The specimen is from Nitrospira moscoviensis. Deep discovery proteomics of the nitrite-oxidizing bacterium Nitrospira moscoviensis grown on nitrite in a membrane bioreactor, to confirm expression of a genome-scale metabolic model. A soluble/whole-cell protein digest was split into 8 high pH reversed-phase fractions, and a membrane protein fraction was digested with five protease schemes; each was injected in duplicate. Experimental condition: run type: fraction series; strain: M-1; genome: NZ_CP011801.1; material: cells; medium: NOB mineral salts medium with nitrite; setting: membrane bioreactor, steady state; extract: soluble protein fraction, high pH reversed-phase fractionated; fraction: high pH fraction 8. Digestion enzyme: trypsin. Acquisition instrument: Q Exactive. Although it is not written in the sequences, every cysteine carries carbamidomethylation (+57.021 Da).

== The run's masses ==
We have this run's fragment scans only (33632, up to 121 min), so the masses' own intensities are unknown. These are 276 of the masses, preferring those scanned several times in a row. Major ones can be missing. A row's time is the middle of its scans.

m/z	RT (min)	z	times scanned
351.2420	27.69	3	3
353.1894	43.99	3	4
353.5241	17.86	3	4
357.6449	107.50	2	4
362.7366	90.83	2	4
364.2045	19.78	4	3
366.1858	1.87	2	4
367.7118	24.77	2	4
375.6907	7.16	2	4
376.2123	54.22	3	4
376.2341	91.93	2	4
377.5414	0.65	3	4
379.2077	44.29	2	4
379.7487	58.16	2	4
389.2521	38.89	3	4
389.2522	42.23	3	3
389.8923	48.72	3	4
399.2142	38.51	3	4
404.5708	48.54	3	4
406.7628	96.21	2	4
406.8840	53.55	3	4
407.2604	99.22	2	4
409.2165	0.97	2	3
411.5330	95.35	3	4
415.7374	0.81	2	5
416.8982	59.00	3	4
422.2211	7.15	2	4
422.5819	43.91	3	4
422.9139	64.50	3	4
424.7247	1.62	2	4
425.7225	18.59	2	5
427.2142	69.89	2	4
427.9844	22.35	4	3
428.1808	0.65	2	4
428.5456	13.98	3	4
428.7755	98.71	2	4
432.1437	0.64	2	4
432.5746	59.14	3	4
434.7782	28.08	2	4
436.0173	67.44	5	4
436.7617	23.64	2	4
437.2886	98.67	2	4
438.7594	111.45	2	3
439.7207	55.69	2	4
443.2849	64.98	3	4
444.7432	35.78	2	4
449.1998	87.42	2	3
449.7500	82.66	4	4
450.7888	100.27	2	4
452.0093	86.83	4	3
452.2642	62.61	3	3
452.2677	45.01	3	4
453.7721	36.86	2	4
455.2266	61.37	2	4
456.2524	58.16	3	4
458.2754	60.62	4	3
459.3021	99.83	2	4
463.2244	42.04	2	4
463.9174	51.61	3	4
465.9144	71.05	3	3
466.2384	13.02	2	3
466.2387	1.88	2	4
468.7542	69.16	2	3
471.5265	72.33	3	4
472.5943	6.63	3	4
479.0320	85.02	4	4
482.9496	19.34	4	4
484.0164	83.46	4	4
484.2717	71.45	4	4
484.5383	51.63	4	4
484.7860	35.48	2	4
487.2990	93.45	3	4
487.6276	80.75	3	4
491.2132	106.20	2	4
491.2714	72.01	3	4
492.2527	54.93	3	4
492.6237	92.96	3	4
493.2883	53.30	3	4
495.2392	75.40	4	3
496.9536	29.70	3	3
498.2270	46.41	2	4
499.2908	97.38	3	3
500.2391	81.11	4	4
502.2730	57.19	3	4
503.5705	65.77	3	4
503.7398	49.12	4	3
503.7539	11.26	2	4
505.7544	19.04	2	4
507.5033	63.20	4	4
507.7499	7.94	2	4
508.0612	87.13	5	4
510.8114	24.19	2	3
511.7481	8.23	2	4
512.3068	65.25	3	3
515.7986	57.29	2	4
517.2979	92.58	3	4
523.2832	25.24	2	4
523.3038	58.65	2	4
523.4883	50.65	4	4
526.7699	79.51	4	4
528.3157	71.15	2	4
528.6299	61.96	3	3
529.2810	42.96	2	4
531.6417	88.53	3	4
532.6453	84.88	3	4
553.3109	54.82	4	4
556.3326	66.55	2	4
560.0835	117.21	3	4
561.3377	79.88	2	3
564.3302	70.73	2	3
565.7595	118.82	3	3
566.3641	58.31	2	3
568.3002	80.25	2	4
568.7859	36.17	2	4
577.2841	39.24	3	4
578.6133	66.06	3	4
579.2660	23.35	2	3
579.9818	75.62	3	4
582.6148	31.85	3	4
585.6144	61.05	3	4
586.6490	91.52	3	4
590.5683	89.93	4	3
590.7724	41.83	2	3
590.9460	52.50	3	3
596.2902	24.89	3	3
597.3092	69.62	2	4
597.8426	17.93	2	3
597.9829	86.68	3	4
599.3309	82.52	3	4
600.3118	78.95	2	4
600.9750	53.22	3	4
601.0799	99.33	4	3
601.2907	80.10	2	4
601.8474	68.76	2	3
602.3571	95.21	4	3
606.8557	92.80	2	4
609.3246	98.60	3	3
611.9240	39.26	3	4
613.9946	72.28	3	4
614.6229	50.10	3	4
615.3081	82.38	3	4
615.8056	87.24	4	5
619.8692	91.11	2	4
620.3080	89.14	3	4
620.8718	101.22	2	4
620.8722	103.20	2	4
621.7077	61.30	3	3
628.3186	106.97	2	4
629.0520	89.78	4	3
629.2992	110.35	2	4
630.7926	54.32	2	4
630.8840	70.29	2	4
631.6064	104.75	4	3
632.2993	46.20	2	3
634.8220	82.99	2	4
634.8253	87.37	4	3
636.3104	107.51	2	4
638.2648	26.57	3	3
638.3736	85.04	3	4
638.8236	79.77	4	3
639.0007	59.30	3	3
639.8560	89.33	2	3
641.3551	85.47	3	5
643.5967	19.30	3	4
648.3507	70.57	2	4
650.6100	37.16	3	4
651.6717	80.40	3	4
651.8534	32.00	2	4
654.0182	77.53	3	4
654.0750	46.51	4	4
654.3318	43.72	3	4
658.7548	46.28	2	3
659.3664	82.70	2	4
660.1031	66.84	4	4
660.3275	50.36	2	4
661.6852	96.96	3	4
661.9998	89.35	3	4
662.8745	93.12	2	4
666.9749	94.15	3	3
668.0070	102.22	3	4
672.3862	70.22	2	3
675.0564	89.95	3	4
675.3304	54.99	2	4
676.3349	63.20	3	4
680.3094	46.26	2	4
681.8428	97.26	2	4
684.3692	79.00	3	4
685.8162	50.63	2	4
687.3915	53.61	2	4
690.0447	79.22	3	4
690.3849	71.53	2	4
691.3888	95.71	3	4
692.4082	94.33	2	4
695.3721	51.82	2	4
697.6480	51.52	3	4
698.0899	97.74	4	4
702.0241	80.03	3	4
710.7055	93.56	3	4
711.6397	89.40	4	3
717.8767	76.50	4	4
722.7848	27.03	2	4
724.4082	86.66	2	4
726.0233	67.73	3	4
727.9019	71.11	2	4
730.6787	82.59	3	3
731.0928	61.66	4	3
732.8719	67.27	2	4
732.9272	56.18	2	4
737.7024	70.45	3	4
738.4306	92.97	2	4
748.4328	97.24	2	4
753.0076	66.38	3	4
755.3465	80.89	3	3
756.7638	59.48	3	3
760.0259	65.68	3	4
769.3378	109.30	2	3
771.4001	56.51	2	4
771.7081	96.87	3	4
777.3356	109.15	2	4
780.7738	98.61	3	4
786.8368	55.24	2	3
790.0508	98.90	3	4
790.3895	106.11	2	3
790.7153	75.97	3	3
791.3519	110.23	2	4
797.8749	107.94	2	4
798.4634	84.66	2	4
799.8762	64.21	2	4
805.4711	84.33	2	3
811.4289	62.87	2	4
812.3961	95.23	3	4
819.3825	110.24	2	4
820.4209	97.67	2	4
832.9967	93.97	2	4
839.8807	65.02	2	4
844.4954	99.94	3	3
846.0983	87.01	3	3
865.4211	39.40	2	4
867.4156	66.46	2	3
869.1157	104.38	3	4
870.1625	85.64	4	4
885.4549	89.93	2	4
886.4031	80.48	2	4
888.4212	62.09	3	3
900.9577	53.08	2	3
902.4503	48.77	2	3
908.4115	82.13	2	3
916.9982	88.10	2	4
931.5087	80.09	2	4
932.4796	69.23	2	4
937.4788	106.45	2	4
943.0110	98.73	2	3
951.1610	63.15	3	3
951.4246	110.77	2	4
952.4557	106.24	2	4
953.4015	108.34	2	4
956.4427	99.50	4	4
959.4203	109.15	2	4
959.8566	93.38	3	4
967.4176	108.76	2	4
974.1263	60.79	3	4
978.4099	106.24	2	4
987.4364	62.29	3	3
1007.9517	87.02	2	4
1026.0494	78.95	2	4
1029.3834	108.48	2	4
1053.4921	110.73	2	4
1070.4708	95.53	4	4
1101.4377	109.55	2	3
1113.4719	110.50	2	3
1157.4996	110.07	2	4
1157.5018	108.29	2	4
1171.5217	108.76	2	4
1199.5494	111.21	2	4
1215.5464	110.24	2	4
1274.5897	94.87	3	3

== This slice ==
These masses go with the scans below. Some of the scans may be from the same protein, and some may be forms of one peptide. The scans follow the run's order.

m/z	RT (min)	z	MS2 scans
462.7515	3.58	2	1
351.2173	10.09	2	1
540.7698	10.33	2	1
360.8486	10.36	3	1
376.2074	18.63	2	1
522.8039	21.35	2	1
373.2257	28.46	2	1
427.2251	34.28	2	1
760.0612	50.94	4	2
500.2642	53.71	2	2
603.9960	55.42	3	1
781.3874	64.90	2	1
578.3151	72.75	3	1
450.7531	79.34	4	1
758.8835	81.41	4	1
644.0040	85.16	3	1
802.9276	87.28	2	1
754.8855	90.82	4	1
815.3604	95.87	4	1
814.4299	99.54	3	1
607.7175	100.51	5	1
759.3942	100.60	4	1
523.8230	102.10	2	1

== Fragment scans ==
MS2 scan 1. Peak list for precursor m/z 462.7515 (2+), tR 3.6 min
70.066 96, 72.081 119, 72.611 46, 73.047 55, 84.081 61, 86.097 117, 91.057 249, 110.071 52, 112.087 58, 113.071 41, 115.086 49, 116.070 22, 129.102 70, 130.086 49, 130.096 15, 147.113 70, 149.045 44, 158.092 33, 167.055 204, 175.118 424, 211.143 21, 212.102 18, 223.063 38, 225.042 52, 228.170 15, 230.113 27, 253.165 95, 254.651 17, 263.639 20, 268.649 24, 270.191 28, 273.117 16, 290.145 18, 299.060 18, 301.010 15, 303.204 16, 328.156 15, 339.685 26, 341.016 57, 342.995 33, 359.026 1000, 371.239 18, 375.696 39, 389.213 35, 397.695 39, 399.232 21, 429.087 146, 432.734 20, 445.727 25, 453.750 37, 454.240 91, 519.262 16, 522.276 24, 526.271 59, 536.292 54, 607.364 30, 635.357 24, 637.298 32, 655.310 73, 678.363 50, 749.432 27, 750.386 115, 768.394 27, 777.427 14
Ions assigned: {"175.118": "y(1)", "290.145": "y(2)", "389.213": "y(3)", "526.271": "y(4)", "263.639": "y(4)++", "655.310": "y(5)", "328.156": "y(5)++", "270.191": "b(2)", "399.232": "b(3)", "536.292": "b(4)", "268.649": "b(4)++", "635.357": "b(5)", "750.386": "b(6)", "375.696": "b(6)++", "158.092": "y(1)-NH3", "273.117": "y(2)-NH3", "637.298": "y(5)-H2O", "397.695": "y(6)-NH3++", "253.165": "b(2)-NH3", "519.262": "b(4)-NH3", "371.239": "a(3)", "607.364": "a(5)", "453.750": "prec-H2O++", "454.240": "prec-NH3++", "522.276": "internal REHV", "72.081": "immonium V", "86.097": "immonium L/I", "110.071": "immonium H", "112.087": "immonium R-NH3"}
Peptide candidates:
1. LREHVDR: 0.99
Source protein: Branched-chain-amino-acid aminotransferase (ilvE, A0A0K2GA12)

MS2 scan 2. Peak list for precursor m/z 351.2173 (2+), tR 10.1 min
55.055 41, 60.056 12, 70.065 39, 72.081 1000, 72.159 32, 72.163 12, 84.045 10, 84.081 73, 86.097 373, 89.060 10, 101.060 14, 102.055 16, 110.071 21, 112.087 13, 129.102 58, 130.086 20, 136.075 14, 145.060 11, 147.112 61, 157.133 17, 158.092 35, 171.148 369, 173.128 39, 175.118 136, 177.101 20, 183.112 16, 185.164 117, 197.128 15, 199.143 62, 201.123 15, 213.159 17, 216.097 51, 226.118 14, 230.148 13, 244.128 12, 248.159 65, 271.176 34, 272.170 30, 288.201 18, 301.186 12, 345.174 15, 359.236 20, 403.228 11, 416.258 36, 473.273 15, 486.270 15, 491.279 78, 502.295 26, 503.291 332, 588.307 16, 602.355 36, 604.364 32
Ions assigned: {"175.118": "y(1)", "288.201": "y(2)", "359.236": "y(3)", "416.258": "y(4)", "503.291": "y(5)", "602.355": "y(6)", "199.143": "b(2)", "158.092": "y(1)-NH3", "271.176": "y(2)-NH3", "171.148": "a(2)", "145.060": "internal SG", "216.097": "internal SGA", "226.118": "internal VSG-H2O", "244.128": "internal VSG", "72.081": "immonium V", "86.097": "immonium L/I", "112.087": "immonium R-NH3"}
Peptide candidates:
1. VVSGALR: 0.99
Source protein: Uncharacterized protein (NITMOv2_1154, A0A0K2G9G9)

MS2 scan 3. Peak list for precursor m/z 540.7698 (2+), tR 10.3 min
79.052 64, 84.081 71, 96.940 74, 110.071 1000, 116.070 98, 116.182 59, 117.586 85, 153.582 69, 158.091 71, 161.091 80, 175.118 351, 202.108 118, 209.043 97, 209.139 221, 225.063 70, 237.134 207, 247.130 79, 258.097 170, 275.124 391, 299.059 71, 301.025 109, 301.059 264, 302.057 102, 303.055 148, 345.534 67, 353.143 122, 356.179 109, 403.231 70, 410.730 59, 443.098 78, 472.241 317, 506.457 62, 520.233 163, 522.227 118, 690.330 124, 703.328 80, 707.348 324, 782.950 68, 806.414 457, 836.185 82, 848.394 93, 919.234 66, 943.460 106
Ions assigned: {"175.118": "y(1)", "707.348": "y(6)", "806.414": "y(7)", "472.241": "y(8)++", "275.124": "b(2)", "158.091": "y(1)-NH3", "356.179": "b(3)-H2O", "247.130": "a(2)", "209.139": "internal HV-CO", "237.134": "internal HV", "110.071": "immonium H"}
Peptide candidates:
1. HHVNVSMTR: 0.99
Source protein: Branched-chain-amino-acid aminotransferase (ilvE, A0A0K2GA12)

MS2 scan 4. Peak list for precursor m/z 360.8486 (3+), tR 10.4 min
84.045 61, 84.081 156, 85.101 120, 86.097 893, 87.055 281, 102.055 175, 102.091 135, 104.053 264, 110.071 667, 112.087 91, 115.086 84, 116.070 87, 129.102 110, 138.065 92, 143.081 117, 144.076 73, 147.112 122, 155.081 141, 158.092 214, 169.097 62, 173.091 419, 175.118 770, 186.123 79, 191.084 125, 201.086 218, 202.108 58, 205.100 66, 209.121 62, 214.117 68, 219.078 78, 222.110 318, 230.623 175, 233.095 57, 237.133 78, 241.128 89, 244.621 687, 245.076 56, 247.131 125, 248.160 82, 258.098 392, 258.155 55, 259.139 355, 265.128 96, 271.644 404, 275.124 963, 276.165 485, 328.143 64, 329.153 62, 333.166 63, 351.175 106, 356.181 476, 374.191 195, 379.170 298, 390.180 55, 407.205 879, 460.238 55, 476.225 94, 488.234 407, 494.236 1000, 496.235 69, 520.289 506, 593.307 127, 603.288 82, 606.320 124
Ions assigned: {"175.118": "y(1)", "276.165": "y(2)", "407.205": "y(3)", "494.236": "y(4)", "593.307": "y(5)", "275.124": "b(2)", "138.065": "b(2)++", "374.191": "b(3)", "488.234": "b(4)", "244.621": "b(4)++", "158.092": "y(1)-NH3", "258.155": "y(2)-H2O", "259.139": "y(2)-NH3", "390.180": "y(3)-NH3", "476.225": "y(4)-H2O", "356.181": "b(3)-H2O", "329.153": "b(6)-NH3++", "247.131": "a(2)", "460.238": "a(4)", "186.123": "internal VN-CO", "191.084": "internal SM-CO", "205.100": "internal MT-CO", "214.117": "internal VN", "219.078": "internal SM", "233.095": "internal MT", "237.133": "internal HV", "351.175": "internal HVN", "87.055": "immonium N", "104.053": "immonium M", "110.071": "immonium H", "112.087": "immonium R-NH3"}
Peptide candidates:
1. HHVNVSMTR: 0.99
Source protein: Branched-chain-amino-acid aminotransferase (ilvE, A0A0K2GA12)

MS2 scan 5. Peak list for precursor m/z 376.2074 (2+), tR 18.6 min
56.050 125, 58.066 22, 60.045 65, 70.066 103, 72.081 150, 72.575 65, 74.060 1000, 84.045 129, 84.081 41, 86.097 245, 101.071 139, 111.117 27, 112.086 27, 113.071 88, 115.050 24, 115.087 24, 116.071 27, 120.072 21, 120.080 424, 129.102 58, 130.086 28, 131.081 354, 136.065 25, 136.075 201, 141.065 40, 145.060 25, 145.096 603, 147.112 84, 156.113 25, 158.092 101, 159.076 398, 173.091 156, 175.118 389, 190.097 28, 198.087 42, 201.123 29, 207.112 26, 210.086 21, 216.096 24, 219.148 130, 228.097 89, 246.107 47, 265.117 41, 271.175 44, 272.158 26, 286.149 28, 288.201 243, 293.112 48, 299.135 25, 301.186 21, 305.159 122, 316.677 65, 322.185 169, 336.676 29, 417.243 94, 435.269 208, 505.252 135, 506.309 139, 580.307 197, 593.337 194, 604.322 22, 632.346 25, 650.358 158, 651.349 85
Ions assigned: {"175.118": "y(1)", "322.185": "y(2)", "435.269": "y(3)", "506.309": "y(4)", "593.337": "y(5)", "650.358": "y(6)", "159.076": "b(2)", "246.107": "b(3)", "158.092": "y(1)-NH3", "305.159": "y(2)-NH3", "632.346": "y(6)-H2O", "316.677": "y(6)-H2O++", "141.065": "b(2)-H2O", "228.097": "b(3)-H2O", "299.135": "b(4)-H2O", "74.060": "a(1)", "131.081": "a(2)", "145.060": "internal GS", "198.087": "internal GSA-H2O", "216.096": "internal GSA", "272.158": "internal SAI", "60.045": "immonium S", "86.097": "immonium L/I", "112.086": "immonium R-NH3", "120.080": "immonium F"}
Peptide candidates:
1. TGSAIFR: 0.99
Source protein: Branched-chain-amino-acid aminotransferase (ilvE, A0A0K2GA12)

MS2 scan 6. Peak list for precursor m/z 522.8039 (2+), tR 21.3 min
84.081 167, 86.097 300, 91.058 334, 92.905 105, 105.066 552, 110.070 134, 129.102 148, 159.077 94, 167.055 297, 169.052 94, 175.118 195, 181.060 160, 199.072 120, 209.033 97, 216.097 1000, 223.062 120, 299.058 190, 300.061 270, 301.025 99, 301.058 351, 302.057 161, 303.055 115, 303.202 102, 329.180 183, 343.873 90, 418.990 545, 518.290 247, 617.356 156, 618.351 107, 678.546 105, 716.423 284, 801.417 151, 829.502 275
Ions assigned: {"303.202": "y(3)", "518.290": "y(5)", "617.356": "y(6)", "716.423": "y(7)", "829.502": "y(8)", "216.097": "b(2)", "329.180": "b(3)", "129.102": "y(1)-H2O", "199.072": "b(2)-NH3", "84.081": "immonium K-NH3", "86.097": "immonium L/I"}
Peptide candidates:
1. SQIVVSQGVK: 0.99
Source protein: UDP-N-acetylmuramoyl-tripeptide--D-alanyl-D-alanine ligase (murF, A0A0K2G873)

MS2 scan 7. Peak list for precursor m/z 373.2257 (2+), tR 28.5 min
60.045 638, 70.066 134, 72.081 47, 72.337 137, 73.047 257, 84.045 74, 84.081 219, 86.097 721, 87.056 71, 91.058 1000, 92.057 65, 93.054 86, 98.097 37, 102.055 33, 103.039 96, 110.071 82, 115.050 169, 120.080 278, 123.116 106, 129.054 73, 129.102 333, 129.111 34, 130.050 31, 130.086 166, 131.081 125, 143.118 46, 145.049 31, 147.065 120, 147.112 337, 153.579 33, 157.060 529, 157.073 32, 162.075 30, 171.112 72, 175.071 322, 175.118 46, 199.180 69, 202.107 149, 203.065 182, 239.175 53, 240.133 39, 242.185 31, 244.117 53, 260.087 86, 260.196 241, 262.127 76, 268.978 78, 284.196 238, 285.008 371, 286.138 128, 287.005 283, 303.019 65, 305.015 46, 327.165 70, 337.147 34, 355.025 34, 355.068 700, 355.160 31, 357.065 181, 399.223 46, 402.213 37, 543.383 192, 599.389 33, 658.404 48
Ions assigned: {"147.112": "y(1)", "260.196": "y(2)", "543.383": "y(5)", "658.404": "y(6)", "203.065": "b(2)", "260.087": "b(3)", "129.102": "y(1)-H2O", "130.086": "y(1)-NH3", "242.185": "y(2)-H2O", "355.160": "b(4)-H2O", "60.045": "a(1)", "175.071": "a(2)", "284.196": "internal GLL", "286.138": "internal DGL", "399.223": "internal DGLL", "84.081": "immonium K-NH3", "86.097": "immonium L/I"}
Peptide candidates:
1. SDGLLLK: 0.98
Source protein: Uncharacterized protein (NITMOv2_1154, A0A0K2G9G9)

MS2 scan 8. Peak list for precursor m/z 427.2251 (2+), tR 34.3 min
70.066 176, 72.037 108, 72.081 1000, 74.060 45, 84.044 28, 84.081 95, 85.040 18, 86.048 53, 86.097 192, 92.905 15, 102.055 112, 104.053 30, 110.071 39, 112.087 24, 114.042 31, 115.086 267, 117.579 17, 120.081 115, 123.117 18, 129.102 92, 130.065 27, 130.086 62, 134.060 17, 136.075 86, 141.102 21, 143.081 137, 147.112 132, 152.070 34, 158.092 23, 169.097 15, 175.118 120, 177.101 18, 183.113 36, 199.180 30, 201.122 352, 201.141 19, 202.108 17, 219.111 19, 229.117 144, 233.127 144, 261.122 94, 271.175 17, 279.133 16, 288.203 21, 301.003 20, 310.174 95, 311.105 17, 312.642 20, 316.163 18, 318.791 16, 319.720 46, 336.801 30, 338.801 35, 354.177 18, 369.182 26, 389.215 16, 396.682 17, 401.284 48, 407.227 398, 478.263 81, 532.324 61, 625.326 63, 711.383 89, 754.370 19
Ions assigned: {"147.112": "y(1)", "310.174": "y(2)", "407.227": "y(3)", "478.263": "y(4)", "625.326": "y(5)", "754.370": "y(6)", "229.117": "b(2)", "129.102": "y(1)-H2O", "130.086": "y(1)-NH3", "389.215": "y(3)-H2O", "201.122": "a(2)", "141.102": "internal AP-CO", "169.097": "internal AP", "219.111": "internal FA", "233.127": "internal PY-CO", "261.122": "internal PY", "316.163": "internal FAP", "70.066": "immonium P", "72.081": "immonium V", "84.044": "immonium E-H2O", "84.081": "immonium K-NH3", "102.055": "immonium E", "120.081": "immonium F", "136.075": "immonium Y"}
Peptide candidates:
1. VEFAPYK: 0.99
Source protein: Uncharacterized protein (NITMOv2_1154, A0A0K2G9G9)

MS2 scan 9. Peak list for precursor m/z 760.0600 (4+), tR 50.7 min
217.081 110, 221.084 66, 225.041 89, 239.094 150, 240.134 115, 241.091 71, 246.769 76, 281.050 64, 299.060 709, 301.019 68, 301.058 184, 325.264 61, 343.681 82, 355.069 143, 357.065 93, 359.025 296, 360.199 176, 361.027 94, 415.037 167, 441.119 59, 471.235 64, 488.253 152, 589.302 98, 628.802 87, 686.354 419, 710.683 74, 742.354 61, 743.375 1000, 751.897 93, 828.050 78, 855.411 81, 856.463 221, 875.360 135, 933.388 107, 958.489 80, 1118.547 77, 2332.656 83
Ions assigned: none made
Peptide candidates: no peptide assigned

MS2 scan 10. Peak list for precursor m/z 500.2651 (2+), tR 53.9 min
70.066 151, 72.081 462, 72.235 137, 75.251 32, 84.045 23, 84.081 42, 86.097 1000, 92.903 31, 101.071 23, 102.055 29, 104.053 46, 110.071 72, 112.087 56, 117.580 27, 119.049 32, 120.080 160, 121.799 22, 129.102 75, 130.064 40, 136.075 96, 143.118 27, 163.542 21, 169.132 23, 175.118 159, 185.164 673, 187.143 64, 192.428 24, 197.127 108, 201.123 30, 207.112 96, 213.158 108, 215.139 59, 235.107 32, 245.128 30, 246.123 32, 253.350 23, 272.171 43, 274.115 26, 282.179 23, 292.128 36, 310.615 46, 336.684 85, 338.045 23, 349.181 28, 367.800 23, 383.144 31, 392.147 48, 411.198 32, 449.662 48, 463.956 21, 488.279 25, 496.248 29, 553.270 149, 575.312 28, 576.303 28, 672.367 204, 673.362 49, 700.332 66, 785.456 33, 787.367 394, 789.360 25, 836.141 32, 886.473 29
Ions assigned: {"175.118": "y(1)", "349.181": "y(3)", "496.248": "y(4)", "553.270": "y(5)", "700.332": "y(6)", "787.367": "y(7)", "213.158": "b(2)", "282.179": "b(3)-H2O", "185.164": "a(2)", "201.123": "internal IS", "207.112": "internal SF-CO", "235.107": "internal SF", "274.115": "internal SFG-H2O", "292.128": "internal SFG", "72.081": "immonium V", "86.097": "immonium L/I", "112.087": "immonium R-NH3", "120.080": "immonium F"}
Peptide candidates:
1. VISFGFSSR: 0.99
Source protein: UDP-N-acetylmuramoyl-tripeptide--D-alanyl-D-alanine ligase (murF, A0A0K2G873)

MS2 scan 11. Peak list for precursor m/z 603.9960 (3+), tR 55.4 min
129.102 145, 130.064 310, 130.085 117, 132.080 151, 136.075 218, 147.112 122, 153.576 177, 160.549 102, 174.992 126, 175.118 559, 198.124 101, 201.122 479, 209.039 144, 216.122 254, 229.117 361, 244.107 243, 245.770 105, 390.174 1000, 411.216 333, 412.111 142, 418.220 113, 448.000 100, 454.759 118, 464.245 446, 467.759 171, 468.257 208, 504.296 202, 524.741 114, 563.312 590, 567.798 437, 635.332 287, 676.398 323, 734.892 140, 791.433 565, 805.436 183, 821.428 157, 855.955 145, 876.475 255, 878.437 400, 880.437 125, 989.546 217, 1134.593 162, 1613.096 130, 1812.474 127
Ions assigned: {"175.118": "y(1)", "464.245": "y(4)", "563.312": "y(5)", "676.398": "y(6)", "805.436": "y(7)", "876.475": "y(8)", "989.546": "y(9)", "734.892": "y(13)++", "791.433": "y(14)++", "855.955": "y(15)++", "229.117": "b(2)", "821.428": "b(7)", "411.216": "b(7)++", "467.759": "b(8)++", "1134.593": "b(10)", "567.798": "b(10)++", "201.122": "a(2)"}
Peptide candidates:
1. VELGRHELAEIVSTTR: 0.99
Source protein: Protein HflC (hflC, A0A0K2GHW4)

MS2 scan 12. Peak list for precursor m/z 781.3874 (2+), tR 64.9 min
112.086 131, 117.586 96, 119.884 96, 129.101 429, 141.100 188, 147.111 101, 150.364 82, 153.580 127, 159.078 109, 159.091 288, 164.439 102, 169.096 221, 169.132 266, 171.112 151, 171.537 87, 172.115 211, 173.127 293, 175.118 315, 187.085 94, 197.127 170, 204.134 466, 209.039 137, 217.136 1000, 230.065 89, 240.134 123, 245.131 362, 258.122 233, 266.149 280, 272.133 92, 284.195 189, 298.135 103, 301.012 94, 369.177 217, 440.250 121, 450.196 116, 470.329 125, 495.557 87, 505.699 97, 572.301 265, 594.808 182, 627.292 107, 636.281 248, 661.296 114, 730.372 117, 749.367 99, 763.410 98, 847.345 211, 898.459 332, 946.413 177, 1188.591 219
Ions assigned: {"147.111": "y(1)", "204.134": "y(2)", "450.196": "y(4)", "636.281": "y(5)", "749.367": "y(6)", "1188.591": "y(10)", "594.808": "y(10)++", "245.131": "b(2)", "129.101": "y(1)-H2O", "217.136": "a(2)", "440.250": "internal PVDK", "159.091": "immonium W"}
Peptide candidates:
1. MLEPVDKIWMDGK: 0.99
Source protein: Branched-chain-amino-acid aminotransferase (ilvE, A0A0K2GA12)

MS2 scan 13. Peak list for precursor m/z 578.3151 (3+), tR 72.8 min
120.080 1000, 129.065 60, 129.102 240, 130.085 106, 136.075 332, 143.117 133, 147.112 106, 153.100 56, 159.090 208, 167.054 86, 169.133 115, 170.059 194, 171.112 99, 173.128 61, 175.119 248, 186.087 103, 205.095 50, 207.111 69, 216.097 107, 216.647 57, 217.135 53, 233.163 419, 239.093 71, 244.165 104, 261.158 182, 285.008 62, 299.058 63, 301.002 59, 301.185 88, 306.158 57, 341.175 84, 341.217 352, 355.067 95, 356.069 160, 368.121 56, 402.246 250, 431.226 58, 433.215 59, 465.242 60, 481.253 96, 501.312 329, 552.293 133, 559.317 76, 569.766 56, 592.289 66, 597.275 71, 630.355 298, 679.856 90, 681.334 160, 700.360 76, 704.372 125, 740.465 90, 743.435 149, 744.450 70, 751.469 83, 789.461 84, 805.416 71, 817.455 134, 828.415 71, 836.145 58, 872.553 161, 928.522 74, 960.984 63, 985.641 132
Ions assigned: {"175.119": "y(1)", "402.246": "y(4)", "501.312": "y(5)", "630.355": "y(6)", "743.435": "y(7)", "928.522": "y(9)", "805.416": "b(7)", "552.293": "b(10)++", "559.317": "b(5)-H2O", "120.080": "immonium F"}
Peptide candidates:
1. KSFTLPMGQLEVGGLR: 0.90
Source protein: Uncharacterized protein (NITMOv2_1154, A0A0K2G9G9)
Apparently also in the isolation window: YRIDGVLYPVLTPPK/3 at m/z 577.66, with y(1) 147.112, y(2) 244.165, y(3) 341.217, b(6) 704.372, y(7) 751.469, b(7) 817.455

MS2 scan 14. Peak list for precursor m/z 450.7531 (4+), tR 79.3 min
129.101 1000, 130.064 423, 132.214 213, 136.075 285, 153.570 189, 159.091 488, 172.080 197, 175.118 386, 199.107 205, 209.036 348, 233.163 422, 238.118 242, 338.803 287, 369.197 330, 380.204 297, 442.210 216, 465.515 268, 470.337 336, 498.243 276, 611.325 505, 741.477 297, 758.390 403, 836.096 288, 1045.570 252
Ions assigned: {"175.118": "y(1)", "369.197": "y(3)", "498.243": "y(4)", "611.325": "y(5)", "758.390": "y(6)", "442.210": "internal PTGW", "159.091": "immonium W"}
Peptide candidates:
1. VLKPTGWFLFLEHGR: 0.90
Source protein: Putative Methyltransferase (NITMOv2_4583, A0A0K2GJ46)

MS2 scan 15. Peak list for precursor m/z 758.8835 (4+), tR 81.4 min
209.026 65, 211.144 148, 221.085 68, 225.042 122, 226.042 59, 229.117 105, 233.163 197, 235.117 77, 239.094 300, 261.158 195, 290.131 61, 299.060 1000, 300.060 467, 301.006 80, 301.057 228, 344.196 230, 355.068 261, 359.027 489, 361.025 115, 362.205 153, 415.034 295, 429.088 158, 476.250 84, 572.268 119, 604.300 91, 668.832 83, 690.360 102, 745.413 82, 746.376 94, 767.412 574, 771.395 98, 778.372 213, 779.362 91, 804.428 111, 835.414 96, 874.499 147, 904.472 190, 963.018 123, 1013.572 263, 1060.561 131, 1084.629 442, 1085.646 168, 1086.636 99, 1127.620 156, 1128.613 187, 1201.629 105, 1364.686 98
Ions assigned: {"767.412": "y(7)", "904.472": "y(8)", "1060.561": "y(10)", "604.300": "y(11)++", "778.372": "y(15)++", "229.117": "b(2)", "1201.629": "b(10)", "1364.686": "b(11)", "746.376": "y(15)-CH4SO++"}
Peptide candidates:
1. LDACYIRPLVYIGYGAM[Oxidation]GVHPGNNPIR: 0.90
Source protein: Branched-chain-amino-acid aminotransferase (ilvE, A0A0K2GA12)

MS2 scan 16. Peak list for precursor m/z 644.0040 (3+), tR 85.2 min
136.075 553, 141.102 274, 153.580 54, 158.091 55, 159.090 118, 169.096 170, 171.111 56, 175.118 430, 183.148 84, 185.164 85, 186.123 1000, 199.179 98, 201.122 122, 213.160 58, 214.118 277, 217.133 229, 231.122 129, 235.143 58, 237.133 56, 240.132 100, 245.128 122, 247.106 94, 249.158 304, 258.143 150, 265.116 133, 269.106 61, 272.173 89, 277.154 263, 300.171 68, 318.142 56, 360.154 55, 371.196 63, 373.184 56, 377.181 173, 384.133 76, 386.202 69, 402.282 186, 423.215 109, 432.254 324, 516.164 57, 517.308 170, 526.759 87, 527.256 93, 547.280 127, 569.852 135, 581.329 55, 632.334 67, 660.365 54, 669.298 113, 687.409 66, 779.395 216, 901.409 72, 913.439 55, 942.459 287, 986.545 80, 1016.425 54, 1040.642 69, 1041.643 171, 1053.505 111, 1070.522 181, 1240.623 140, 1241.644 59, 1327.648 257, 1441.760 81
Ions assigned: {"175.118": "y(1)", "402.282": "y(3)", "517.308": "y(4)", "632.334": "y(5)", "779.395": "y(6)", "942.459": "y(7)", "1070.522": "y(8)", "1240.623": "y(10)", "1327.648": "y(11)", "214.118": "b(2)", "377.181": "b(3)", "158.091": "y(1)-NH3", "1053.505": "y(8)-NH3", "526.759": "y(8)-H2O++", "527.256": "y(8)-NH3++", "360.154": "b(3)-NH3", "186.123": "a(2)", "171.111": "internal GL", "201.122": "internal IS", "240.132": "internal ISG-H2O", "249.158": "internal YL-CO", "258.143": "internal ISG", "277.154": "internal YL", "386.202": "internal SGLQ", "136.075": "immonium Y"}
Peptide candidates:
1. NVYLISGLQYFDDVKR: 0.99
Source protein: Uncharacterized protein (NITMOv2_1154, A0A0K2G9G9)

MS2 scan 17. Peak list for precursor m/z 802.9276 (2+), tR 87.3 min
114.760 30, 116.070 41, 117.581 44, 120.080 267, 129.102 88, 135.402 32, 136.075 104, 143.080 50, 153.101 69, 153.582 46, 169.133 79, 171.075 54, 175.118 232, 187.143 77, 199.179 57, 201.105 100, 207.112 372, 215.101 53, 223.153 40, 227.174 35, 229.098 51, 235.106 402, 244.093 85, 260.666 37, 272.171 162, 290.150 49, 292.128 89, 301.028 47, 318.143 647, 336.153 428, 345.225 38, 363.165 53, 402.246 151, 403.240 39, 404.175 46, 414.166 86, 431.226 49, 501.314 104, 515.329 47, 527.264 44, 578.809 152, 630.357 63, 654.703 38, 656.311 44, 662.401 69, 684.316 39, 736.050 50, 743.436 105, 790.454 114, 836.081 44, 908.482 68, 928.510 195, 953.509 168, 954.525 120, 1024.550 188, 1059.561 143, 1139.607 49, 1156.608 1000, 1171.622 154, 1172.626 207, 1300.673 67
Relative to scan 13, the neutral mass is about 128.08 Da lighter. Shared peaks include scan 13's y(1), y(4), y(5), y(6), y(7) and y(9).
Ions assigned: {"175.118": "y(1)", "345.225": "y(3)", "402.246": "y(4)", "501.314": "y(5)", "630.357": "y(6)", "743.436": "y(7)", "928.510": "y(9)", "1059.561": "y(10)", "1156.608": "y(11)", "578.809": "y(11)++", "235.106": "b(2)", "336.153": "b(3)", "318.143": "b(3)-H2O", "431.226": "b(4)-H2O", "207.112": "a(2)", "201.105": "internal PM-CO", "229.098": "internal PM", "527.264": "internal PMGQL", "120.080": "immonium F"}
Peptide candidates:
1. SFTLPMGQLEVGGLR: 0.99
Source protein: Uncharacterized protein (NITMOv2_1154, A0A0K2G9G9)

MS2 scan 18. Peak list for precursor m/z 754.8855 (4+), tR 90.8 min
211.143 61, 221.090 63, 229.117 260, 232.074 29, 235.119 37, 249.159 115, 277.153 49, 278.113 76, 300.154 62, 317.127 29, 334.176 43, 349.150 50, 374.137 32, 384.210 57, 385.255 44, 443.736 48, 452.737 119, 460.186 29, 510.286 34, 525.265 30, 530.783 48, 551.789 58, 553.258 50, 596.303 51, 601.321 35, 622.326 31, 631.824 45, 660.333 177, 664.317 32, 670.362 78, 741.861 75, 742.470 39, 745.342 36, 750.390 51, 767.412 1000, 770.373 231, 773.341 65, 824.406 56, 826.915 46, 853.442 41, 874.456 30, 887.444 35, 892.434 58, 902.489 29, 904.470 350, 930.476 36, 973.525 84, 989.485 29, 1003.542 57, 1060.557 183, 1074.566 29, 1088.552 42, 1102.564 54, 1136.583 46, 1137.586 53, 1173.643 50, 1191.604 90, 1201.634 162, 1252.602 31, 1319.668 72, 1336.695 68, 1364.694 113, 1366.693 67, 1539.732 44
Against scan 15, the neutral mass is about 15.99 Da lighter. The peaks in common include scan 15's b(2), b(10), b(11), y(7), y(8) and y(10). Moved by the same mass, divided by the ion's charge: scan 15's y(11)++ to 596.303, y(15)++ to 770.373.
Ions assigned: {"385.255": "y(3)", "670.362": "y(6)", "767.412": "y(7)", "384.210": "y(7)++", "904.470": "y(8)", "452.737": "y(8)++", "1003.542": "y(9)", "1060.557": "y(10)", "530.783": "y(10)++", "1191.604": "y(11)", "596.303": "y(11)++", "631.824": "y(12)++", "1319.668": "y(13)", "660.333": "y(13)++", "741.861": "y(14)++", "1539.732": "y(15)", "770.373": "y(15)++", "826.915": "y(16)++", "229.117": "b(2)", "300.154": "b(3)", "460.186": "b(4)", "892.434": "b(7)", "989.485": "b(8)", "1102.564": "b(9)", "551.789": "b(9)++", "1201.634": "b(10)", "601.321": "b(10)++", "1364.694": "b(11)", "887.444": "y(8)-NH3", "1074.566": "a(9)", "1173.643": "a(10)", "1336.695": "a(11)", "750.390": "prec-H2O++++", "211.143": "internal PL", "221.090": "internal GY", "232.074": "internal AC", "235.119": "internal HP", "249.159": "internal YI-CO", "277.153": "internal YI", "278.113": "internal GYG", "317.127": "internal GAMG", "334.176": "internal YIG", "349.150": "internal GYGA"}
Peptide candidates:
1. LDACYIRPLVYIGYGAMGVHPGNNPIR: 0.99
Source protein: Branched-chain-amino-acid aminotransferase (ilvE, A0A0K2GA12)

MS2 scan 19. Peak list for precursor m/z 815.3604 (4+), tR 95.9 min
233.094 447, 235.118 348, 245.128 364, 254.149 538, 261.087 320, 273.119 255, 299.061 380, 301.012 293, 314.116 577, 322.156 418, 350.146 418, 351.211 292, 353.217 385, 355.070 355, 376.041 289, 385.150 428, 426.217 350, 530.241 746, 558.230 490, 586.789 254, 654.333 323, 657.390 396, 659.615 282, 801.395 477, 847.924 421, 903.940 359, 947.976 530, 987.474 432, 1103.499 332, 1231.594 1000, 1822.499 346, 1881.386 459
Ions assigned: {"426.217": "y(3)", "654.333": "y(5)", "801.395": "y(6)", "987.474": "y(7)", "1231.594": "y(9)", "1103.499": "y(17)++", "558.230": "b(4)", "530.241": "a(4)"}
Peptide candidates:
1. [Gln->pyro-Glu]-QPYWFNPHSCGYYDTKPFWFVENHR: 0.90
Source protein: Uncharacterized protein (NITMOv2_1154, A0A0K2G9G9)

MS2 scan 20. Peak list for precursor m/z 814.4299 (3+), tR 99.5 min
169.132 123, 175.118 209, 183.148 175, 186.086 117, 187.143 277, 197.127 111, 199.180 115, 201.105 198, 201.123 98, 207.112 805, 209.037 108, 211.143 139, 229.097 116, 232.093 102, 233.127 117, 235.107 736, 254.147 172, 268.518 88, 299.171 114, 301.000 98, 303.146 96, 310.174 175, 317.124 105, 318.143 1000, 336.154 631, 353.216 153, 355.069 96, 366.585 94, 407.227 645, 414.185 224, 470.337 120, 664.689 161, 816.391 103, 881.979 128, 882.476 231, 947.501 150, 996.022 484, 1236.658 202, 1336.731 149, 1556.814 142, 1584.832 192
Ions assigned: {"310.174": "y(2)", "407.227": "y(3)", "1236.658": "y(11)", "881.979": "y(16)++", "947.501": "y(17)++", "996.022": "y(18)++", "235.107": "b(2)", "336.154": "b(3)", "318.143": "b(3)-H2O", "207.112": "a(2)", "183.148": "internal LP-CO", "186.086": "internal GQ", "201.105": "internal PM-CO", "211.143": "internal LP", "229.097": "internal PM", "299.171": "internal GQL", "317.124": "internal MGQ", "882.476": "y(16)++ iso1"}
Peptide candidates:
1. SFTLPMGQLEVGGLRVEFAPYK selected as M+2: 0.90
Source protein: Uncharacterized protein (NITMOv2_1154, A0A0K2G9G9)

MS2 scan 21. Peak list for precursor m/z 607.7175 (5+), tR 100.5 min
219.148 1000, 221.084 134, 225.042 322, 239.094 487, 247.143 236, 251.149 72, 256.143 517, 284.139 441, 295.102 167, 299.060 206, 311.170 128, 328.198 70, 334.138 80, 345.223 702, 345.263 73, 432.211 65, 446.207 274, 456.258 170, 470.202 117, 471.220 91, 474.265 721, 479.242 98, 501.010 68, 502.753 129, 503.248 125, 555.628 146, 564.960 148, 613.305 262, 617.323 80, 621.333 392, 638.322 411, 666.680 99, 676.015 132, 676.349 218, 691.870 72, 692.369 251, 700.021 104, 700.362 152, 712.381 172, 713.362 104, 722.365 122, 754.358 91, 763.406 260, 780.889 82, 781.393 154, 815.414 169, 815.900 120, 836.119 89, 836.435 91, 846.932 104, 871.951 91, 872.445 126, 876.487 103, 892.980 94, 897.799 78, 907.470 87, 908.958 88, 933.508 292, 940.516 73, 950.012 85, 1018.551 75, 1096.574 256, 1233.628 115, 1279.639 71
Ions assigned: {"345.223": "y(3)", "474.265": "y(4)", "621.333": "y(5)", "311.170": "y(5)++", "692.369": "y(6)", "763.406": "y(7)", "876.487": "y(8)", "933.508": "y(9)", "1096.574": "y(10)", "1233.628": "y(11)", "617.323": "y(11)++", "836.435": "y(15)++", "892.980": "y(16)++", "897.799": "y(24)+++", "247.143": "b(2)", "328.198": "y(3)-NH3", "456.258": "y(4)-H2O", "940.516": "y(17)-H2O++", "219.148": "a(2)", "251.149": "internal HI", "256.143": "internal PW-CO", "284.139": "internal PW", "334.138": "internal FEG", "470.202": "internal PWAD"}
Peptide candidates:
1. FVPWADANVHILTHSLHYGLAAFEGIR: 0.99
Source protein: Branched-chain-amino-acid aminotransferase (ilvE, A0A0K2GA12)

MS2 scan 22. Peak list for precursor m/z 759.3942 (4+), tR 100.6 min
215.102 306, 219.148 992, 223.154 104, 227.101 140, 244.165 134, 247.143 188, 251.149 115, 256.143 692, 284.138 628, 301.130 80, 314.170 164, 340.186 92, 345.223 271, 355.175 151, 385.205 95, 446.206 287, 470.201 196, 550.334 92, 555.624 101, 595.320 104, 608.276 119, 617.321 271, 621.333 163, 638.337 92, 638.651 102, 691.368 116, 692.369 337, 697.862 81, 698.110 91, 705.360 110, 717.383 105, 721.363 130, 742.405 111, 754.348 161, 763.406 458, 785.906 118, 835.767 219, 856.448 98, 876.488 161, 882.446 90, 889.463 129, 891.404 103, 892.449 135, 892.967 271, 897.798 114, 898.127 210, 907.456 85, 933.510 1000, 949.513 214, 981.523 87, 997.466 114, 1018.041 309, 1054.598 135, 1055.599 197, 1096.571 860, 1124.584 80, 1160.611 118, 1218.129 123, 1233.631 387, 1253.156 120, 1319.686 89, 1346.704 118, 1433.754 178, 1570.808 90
The same neutral mass as scan 21, in a different charge state and at about the same time. Recurring here: scan 21's y(7), y(8), y(9), y(10), y(11), y(11)++, y(16)++ and y(24)+++.
Ions assigned: {"345.223": "y(3)", "621.333": "y(5)", "692.369": "y(6)", "763.406": "y(7)", "876.488": "y(8)", "933.510": "y(9)", "1096.571": "y(10)", "1233.631": "y(11)", "617.321": "y(11)++", "1346.704": "y(12)", "1433.754": "y(13)", "717.383": "y(13)++", "1570.808": "y(14)", "785.906": "y(14)++", "892.967": "y(16)++", "949.513": "y(17)++", "1018.041": "y(18)++", "1253.156": "y(23)++", "835.767": "y(23)+++", "897.798": "y(24)+++", "697.862": "y(25)++++", "247.143": "b(2)", "219.148": "a(2)", "223.154": "internal HI-CO", "251.149": "internal HI", "256.143": "internal PW-CO", "284.138": "internal PW", "301.130": "internal HY", "355.175": "internal PWA", "470.201": "internal PWAD", "698.110": "y(25)++++ iso1", "898.127": "y(24)+++ iso1"}
Peptide candidates:
1. FVPWADANVHILTHSLHYGLAAFEGIR: 0.99
Source protein: Branched-chain-amino-acid aminotransferase (ilvE, A0A0K2GA12)

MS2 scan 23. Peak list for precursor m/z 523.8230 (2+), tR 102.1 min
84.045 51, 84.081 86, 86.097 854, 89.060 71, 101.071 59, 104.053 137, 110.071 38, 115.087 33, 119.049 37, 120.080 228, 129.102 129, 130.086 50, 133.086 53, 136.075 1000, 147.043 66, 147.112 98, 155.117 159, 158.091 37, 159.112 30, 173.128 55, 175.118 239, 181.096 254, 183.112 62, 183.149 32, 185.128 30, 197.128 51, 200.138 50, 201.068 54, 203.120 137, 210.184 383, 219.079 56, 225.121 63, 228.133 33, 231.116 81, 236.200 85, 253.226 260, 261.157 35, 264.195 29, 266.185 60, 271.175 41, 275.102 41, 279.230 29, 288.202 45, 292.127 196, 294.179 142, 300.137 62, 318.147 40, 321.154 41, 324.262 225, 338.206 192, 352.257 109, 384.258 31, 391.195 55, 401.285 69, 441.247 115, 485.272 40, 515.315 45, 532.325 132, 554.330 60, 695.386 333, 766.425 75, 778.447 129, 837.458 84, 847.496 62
Ions assigned: {"175.118": "y(1)", "288.202": "y(2)", "532.325": "y(4)", "847.496": "y(7)", "200.138": "b(2)", "515.315": "b(5)", "158.091": "y(1)-NH3", "271.175": "y(2)-NH3", "183.112": "b(2)-NH3", "84.081": "immonium K-NH3", "86.097": "immonium L/I", "120.080": "immonium F"}
Peptide candidates:
1. KATLTFPLR: 0.35
Source protein: Putative Methyltransferase (NITMOv2_4583, A0A0K2GJ46), if the peptide is right

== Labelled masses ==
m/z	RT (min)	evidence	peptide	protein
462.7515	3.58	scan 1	LREHVDR	ilvE
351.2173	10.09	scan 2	VVSGALR	Uncharacterized protein (A0A0K2G9G9)
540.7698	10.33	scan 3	HHVNVSMTR	ilvE
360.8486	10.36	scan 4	HHVNVSMTR	ilvE
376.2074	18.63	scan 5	TGSAIFR	ilvE
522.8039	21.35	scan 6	SQIVVSQGVK	murF
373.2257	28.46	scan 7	SDGLLLK	Uncharacterized protein (A0A0K2G9G9)
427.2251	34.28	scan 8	VEFAPYK	Uncharacterized protein (A0A0K2G9G9)
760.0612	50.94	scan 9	no label	-
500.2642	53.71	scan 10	VISFGFSSR	murF
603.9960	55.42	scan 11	VELGRHELAEIVSTTR	hflC
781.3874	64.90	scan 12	MLEPVDKIWMDGK	ilvE
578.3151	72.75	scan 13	KSFTLPMGQLEVGGLR	Uncharacterized protein (A0A0K2G9G9)
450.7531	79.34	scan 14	VLKPTGWFLFLEHGR	Putative Methyltransferase (A0A0K2GJ46)
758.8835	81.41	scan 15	LDACYIRPLVYIGYGAM[Oxidation]GVHPGNNPIR	ilvE
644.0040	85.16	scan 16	NVYLISGLQYFDDVKR	Uncharacterized protein (A0A0K2G9G9)
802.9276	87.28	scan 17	SFTLPMGQLEVGGLR	Uncharacterized protein (A0A0K2G9G9)
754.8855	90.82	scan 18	LDACYIRPLVYIGYGAMGVHPGNNPIR	ilvE
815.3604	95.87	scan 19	[Gln->pyro-Glu]-QPYWFNPHSCGYYDTKPFWFVENHR	Uncharacterized protein (A0A0K2G9G9)
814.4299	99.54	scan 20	SFTLPMGQLEVGGLRVEFAPYK selected as M+2	Uncharacterized protein (A0A0K2G9G9)
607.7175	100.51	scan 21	FVPWADANVHILTHSLHYGLAAFEGIR	ilvE
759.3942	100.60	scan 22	FVPWADANVHILTHSLHYGLAAFEGIR	ilvE
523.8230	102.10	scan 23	KATLTFPLR (only a guess)	Putative Methyltransferase (A0A0K2GJ46), if the peptide is right

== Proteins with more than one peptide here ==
- Scans 1, 3, 4, 5, 12, 15, 18, 21 and 22: 6 peptides of Branched-chain-amino-acid aminotransferase (ilvE, A0A0K2GA12). These scans cover residues 1-40, 46-59, 91-117 and 148-156 of its 304 residues.
- Scans 2, 7, 8, 13, 16, 17, 19 and 20: 8 peptides of Uncharacterized protein (NITMOv2_1154, A0A0K2G9G9). These scans cover residues 97-103, 137-161, 205-243 and 320-326 of its 364 residues.
- Scans 6 and 10: 2 peptides of UDP-N-acetylmuramoyl-tripeptide--D-alanyl-D-alanine ligase (murF, A0A0K2G873). These scans cover residues 253-261 and 336-345 of its 481 residues.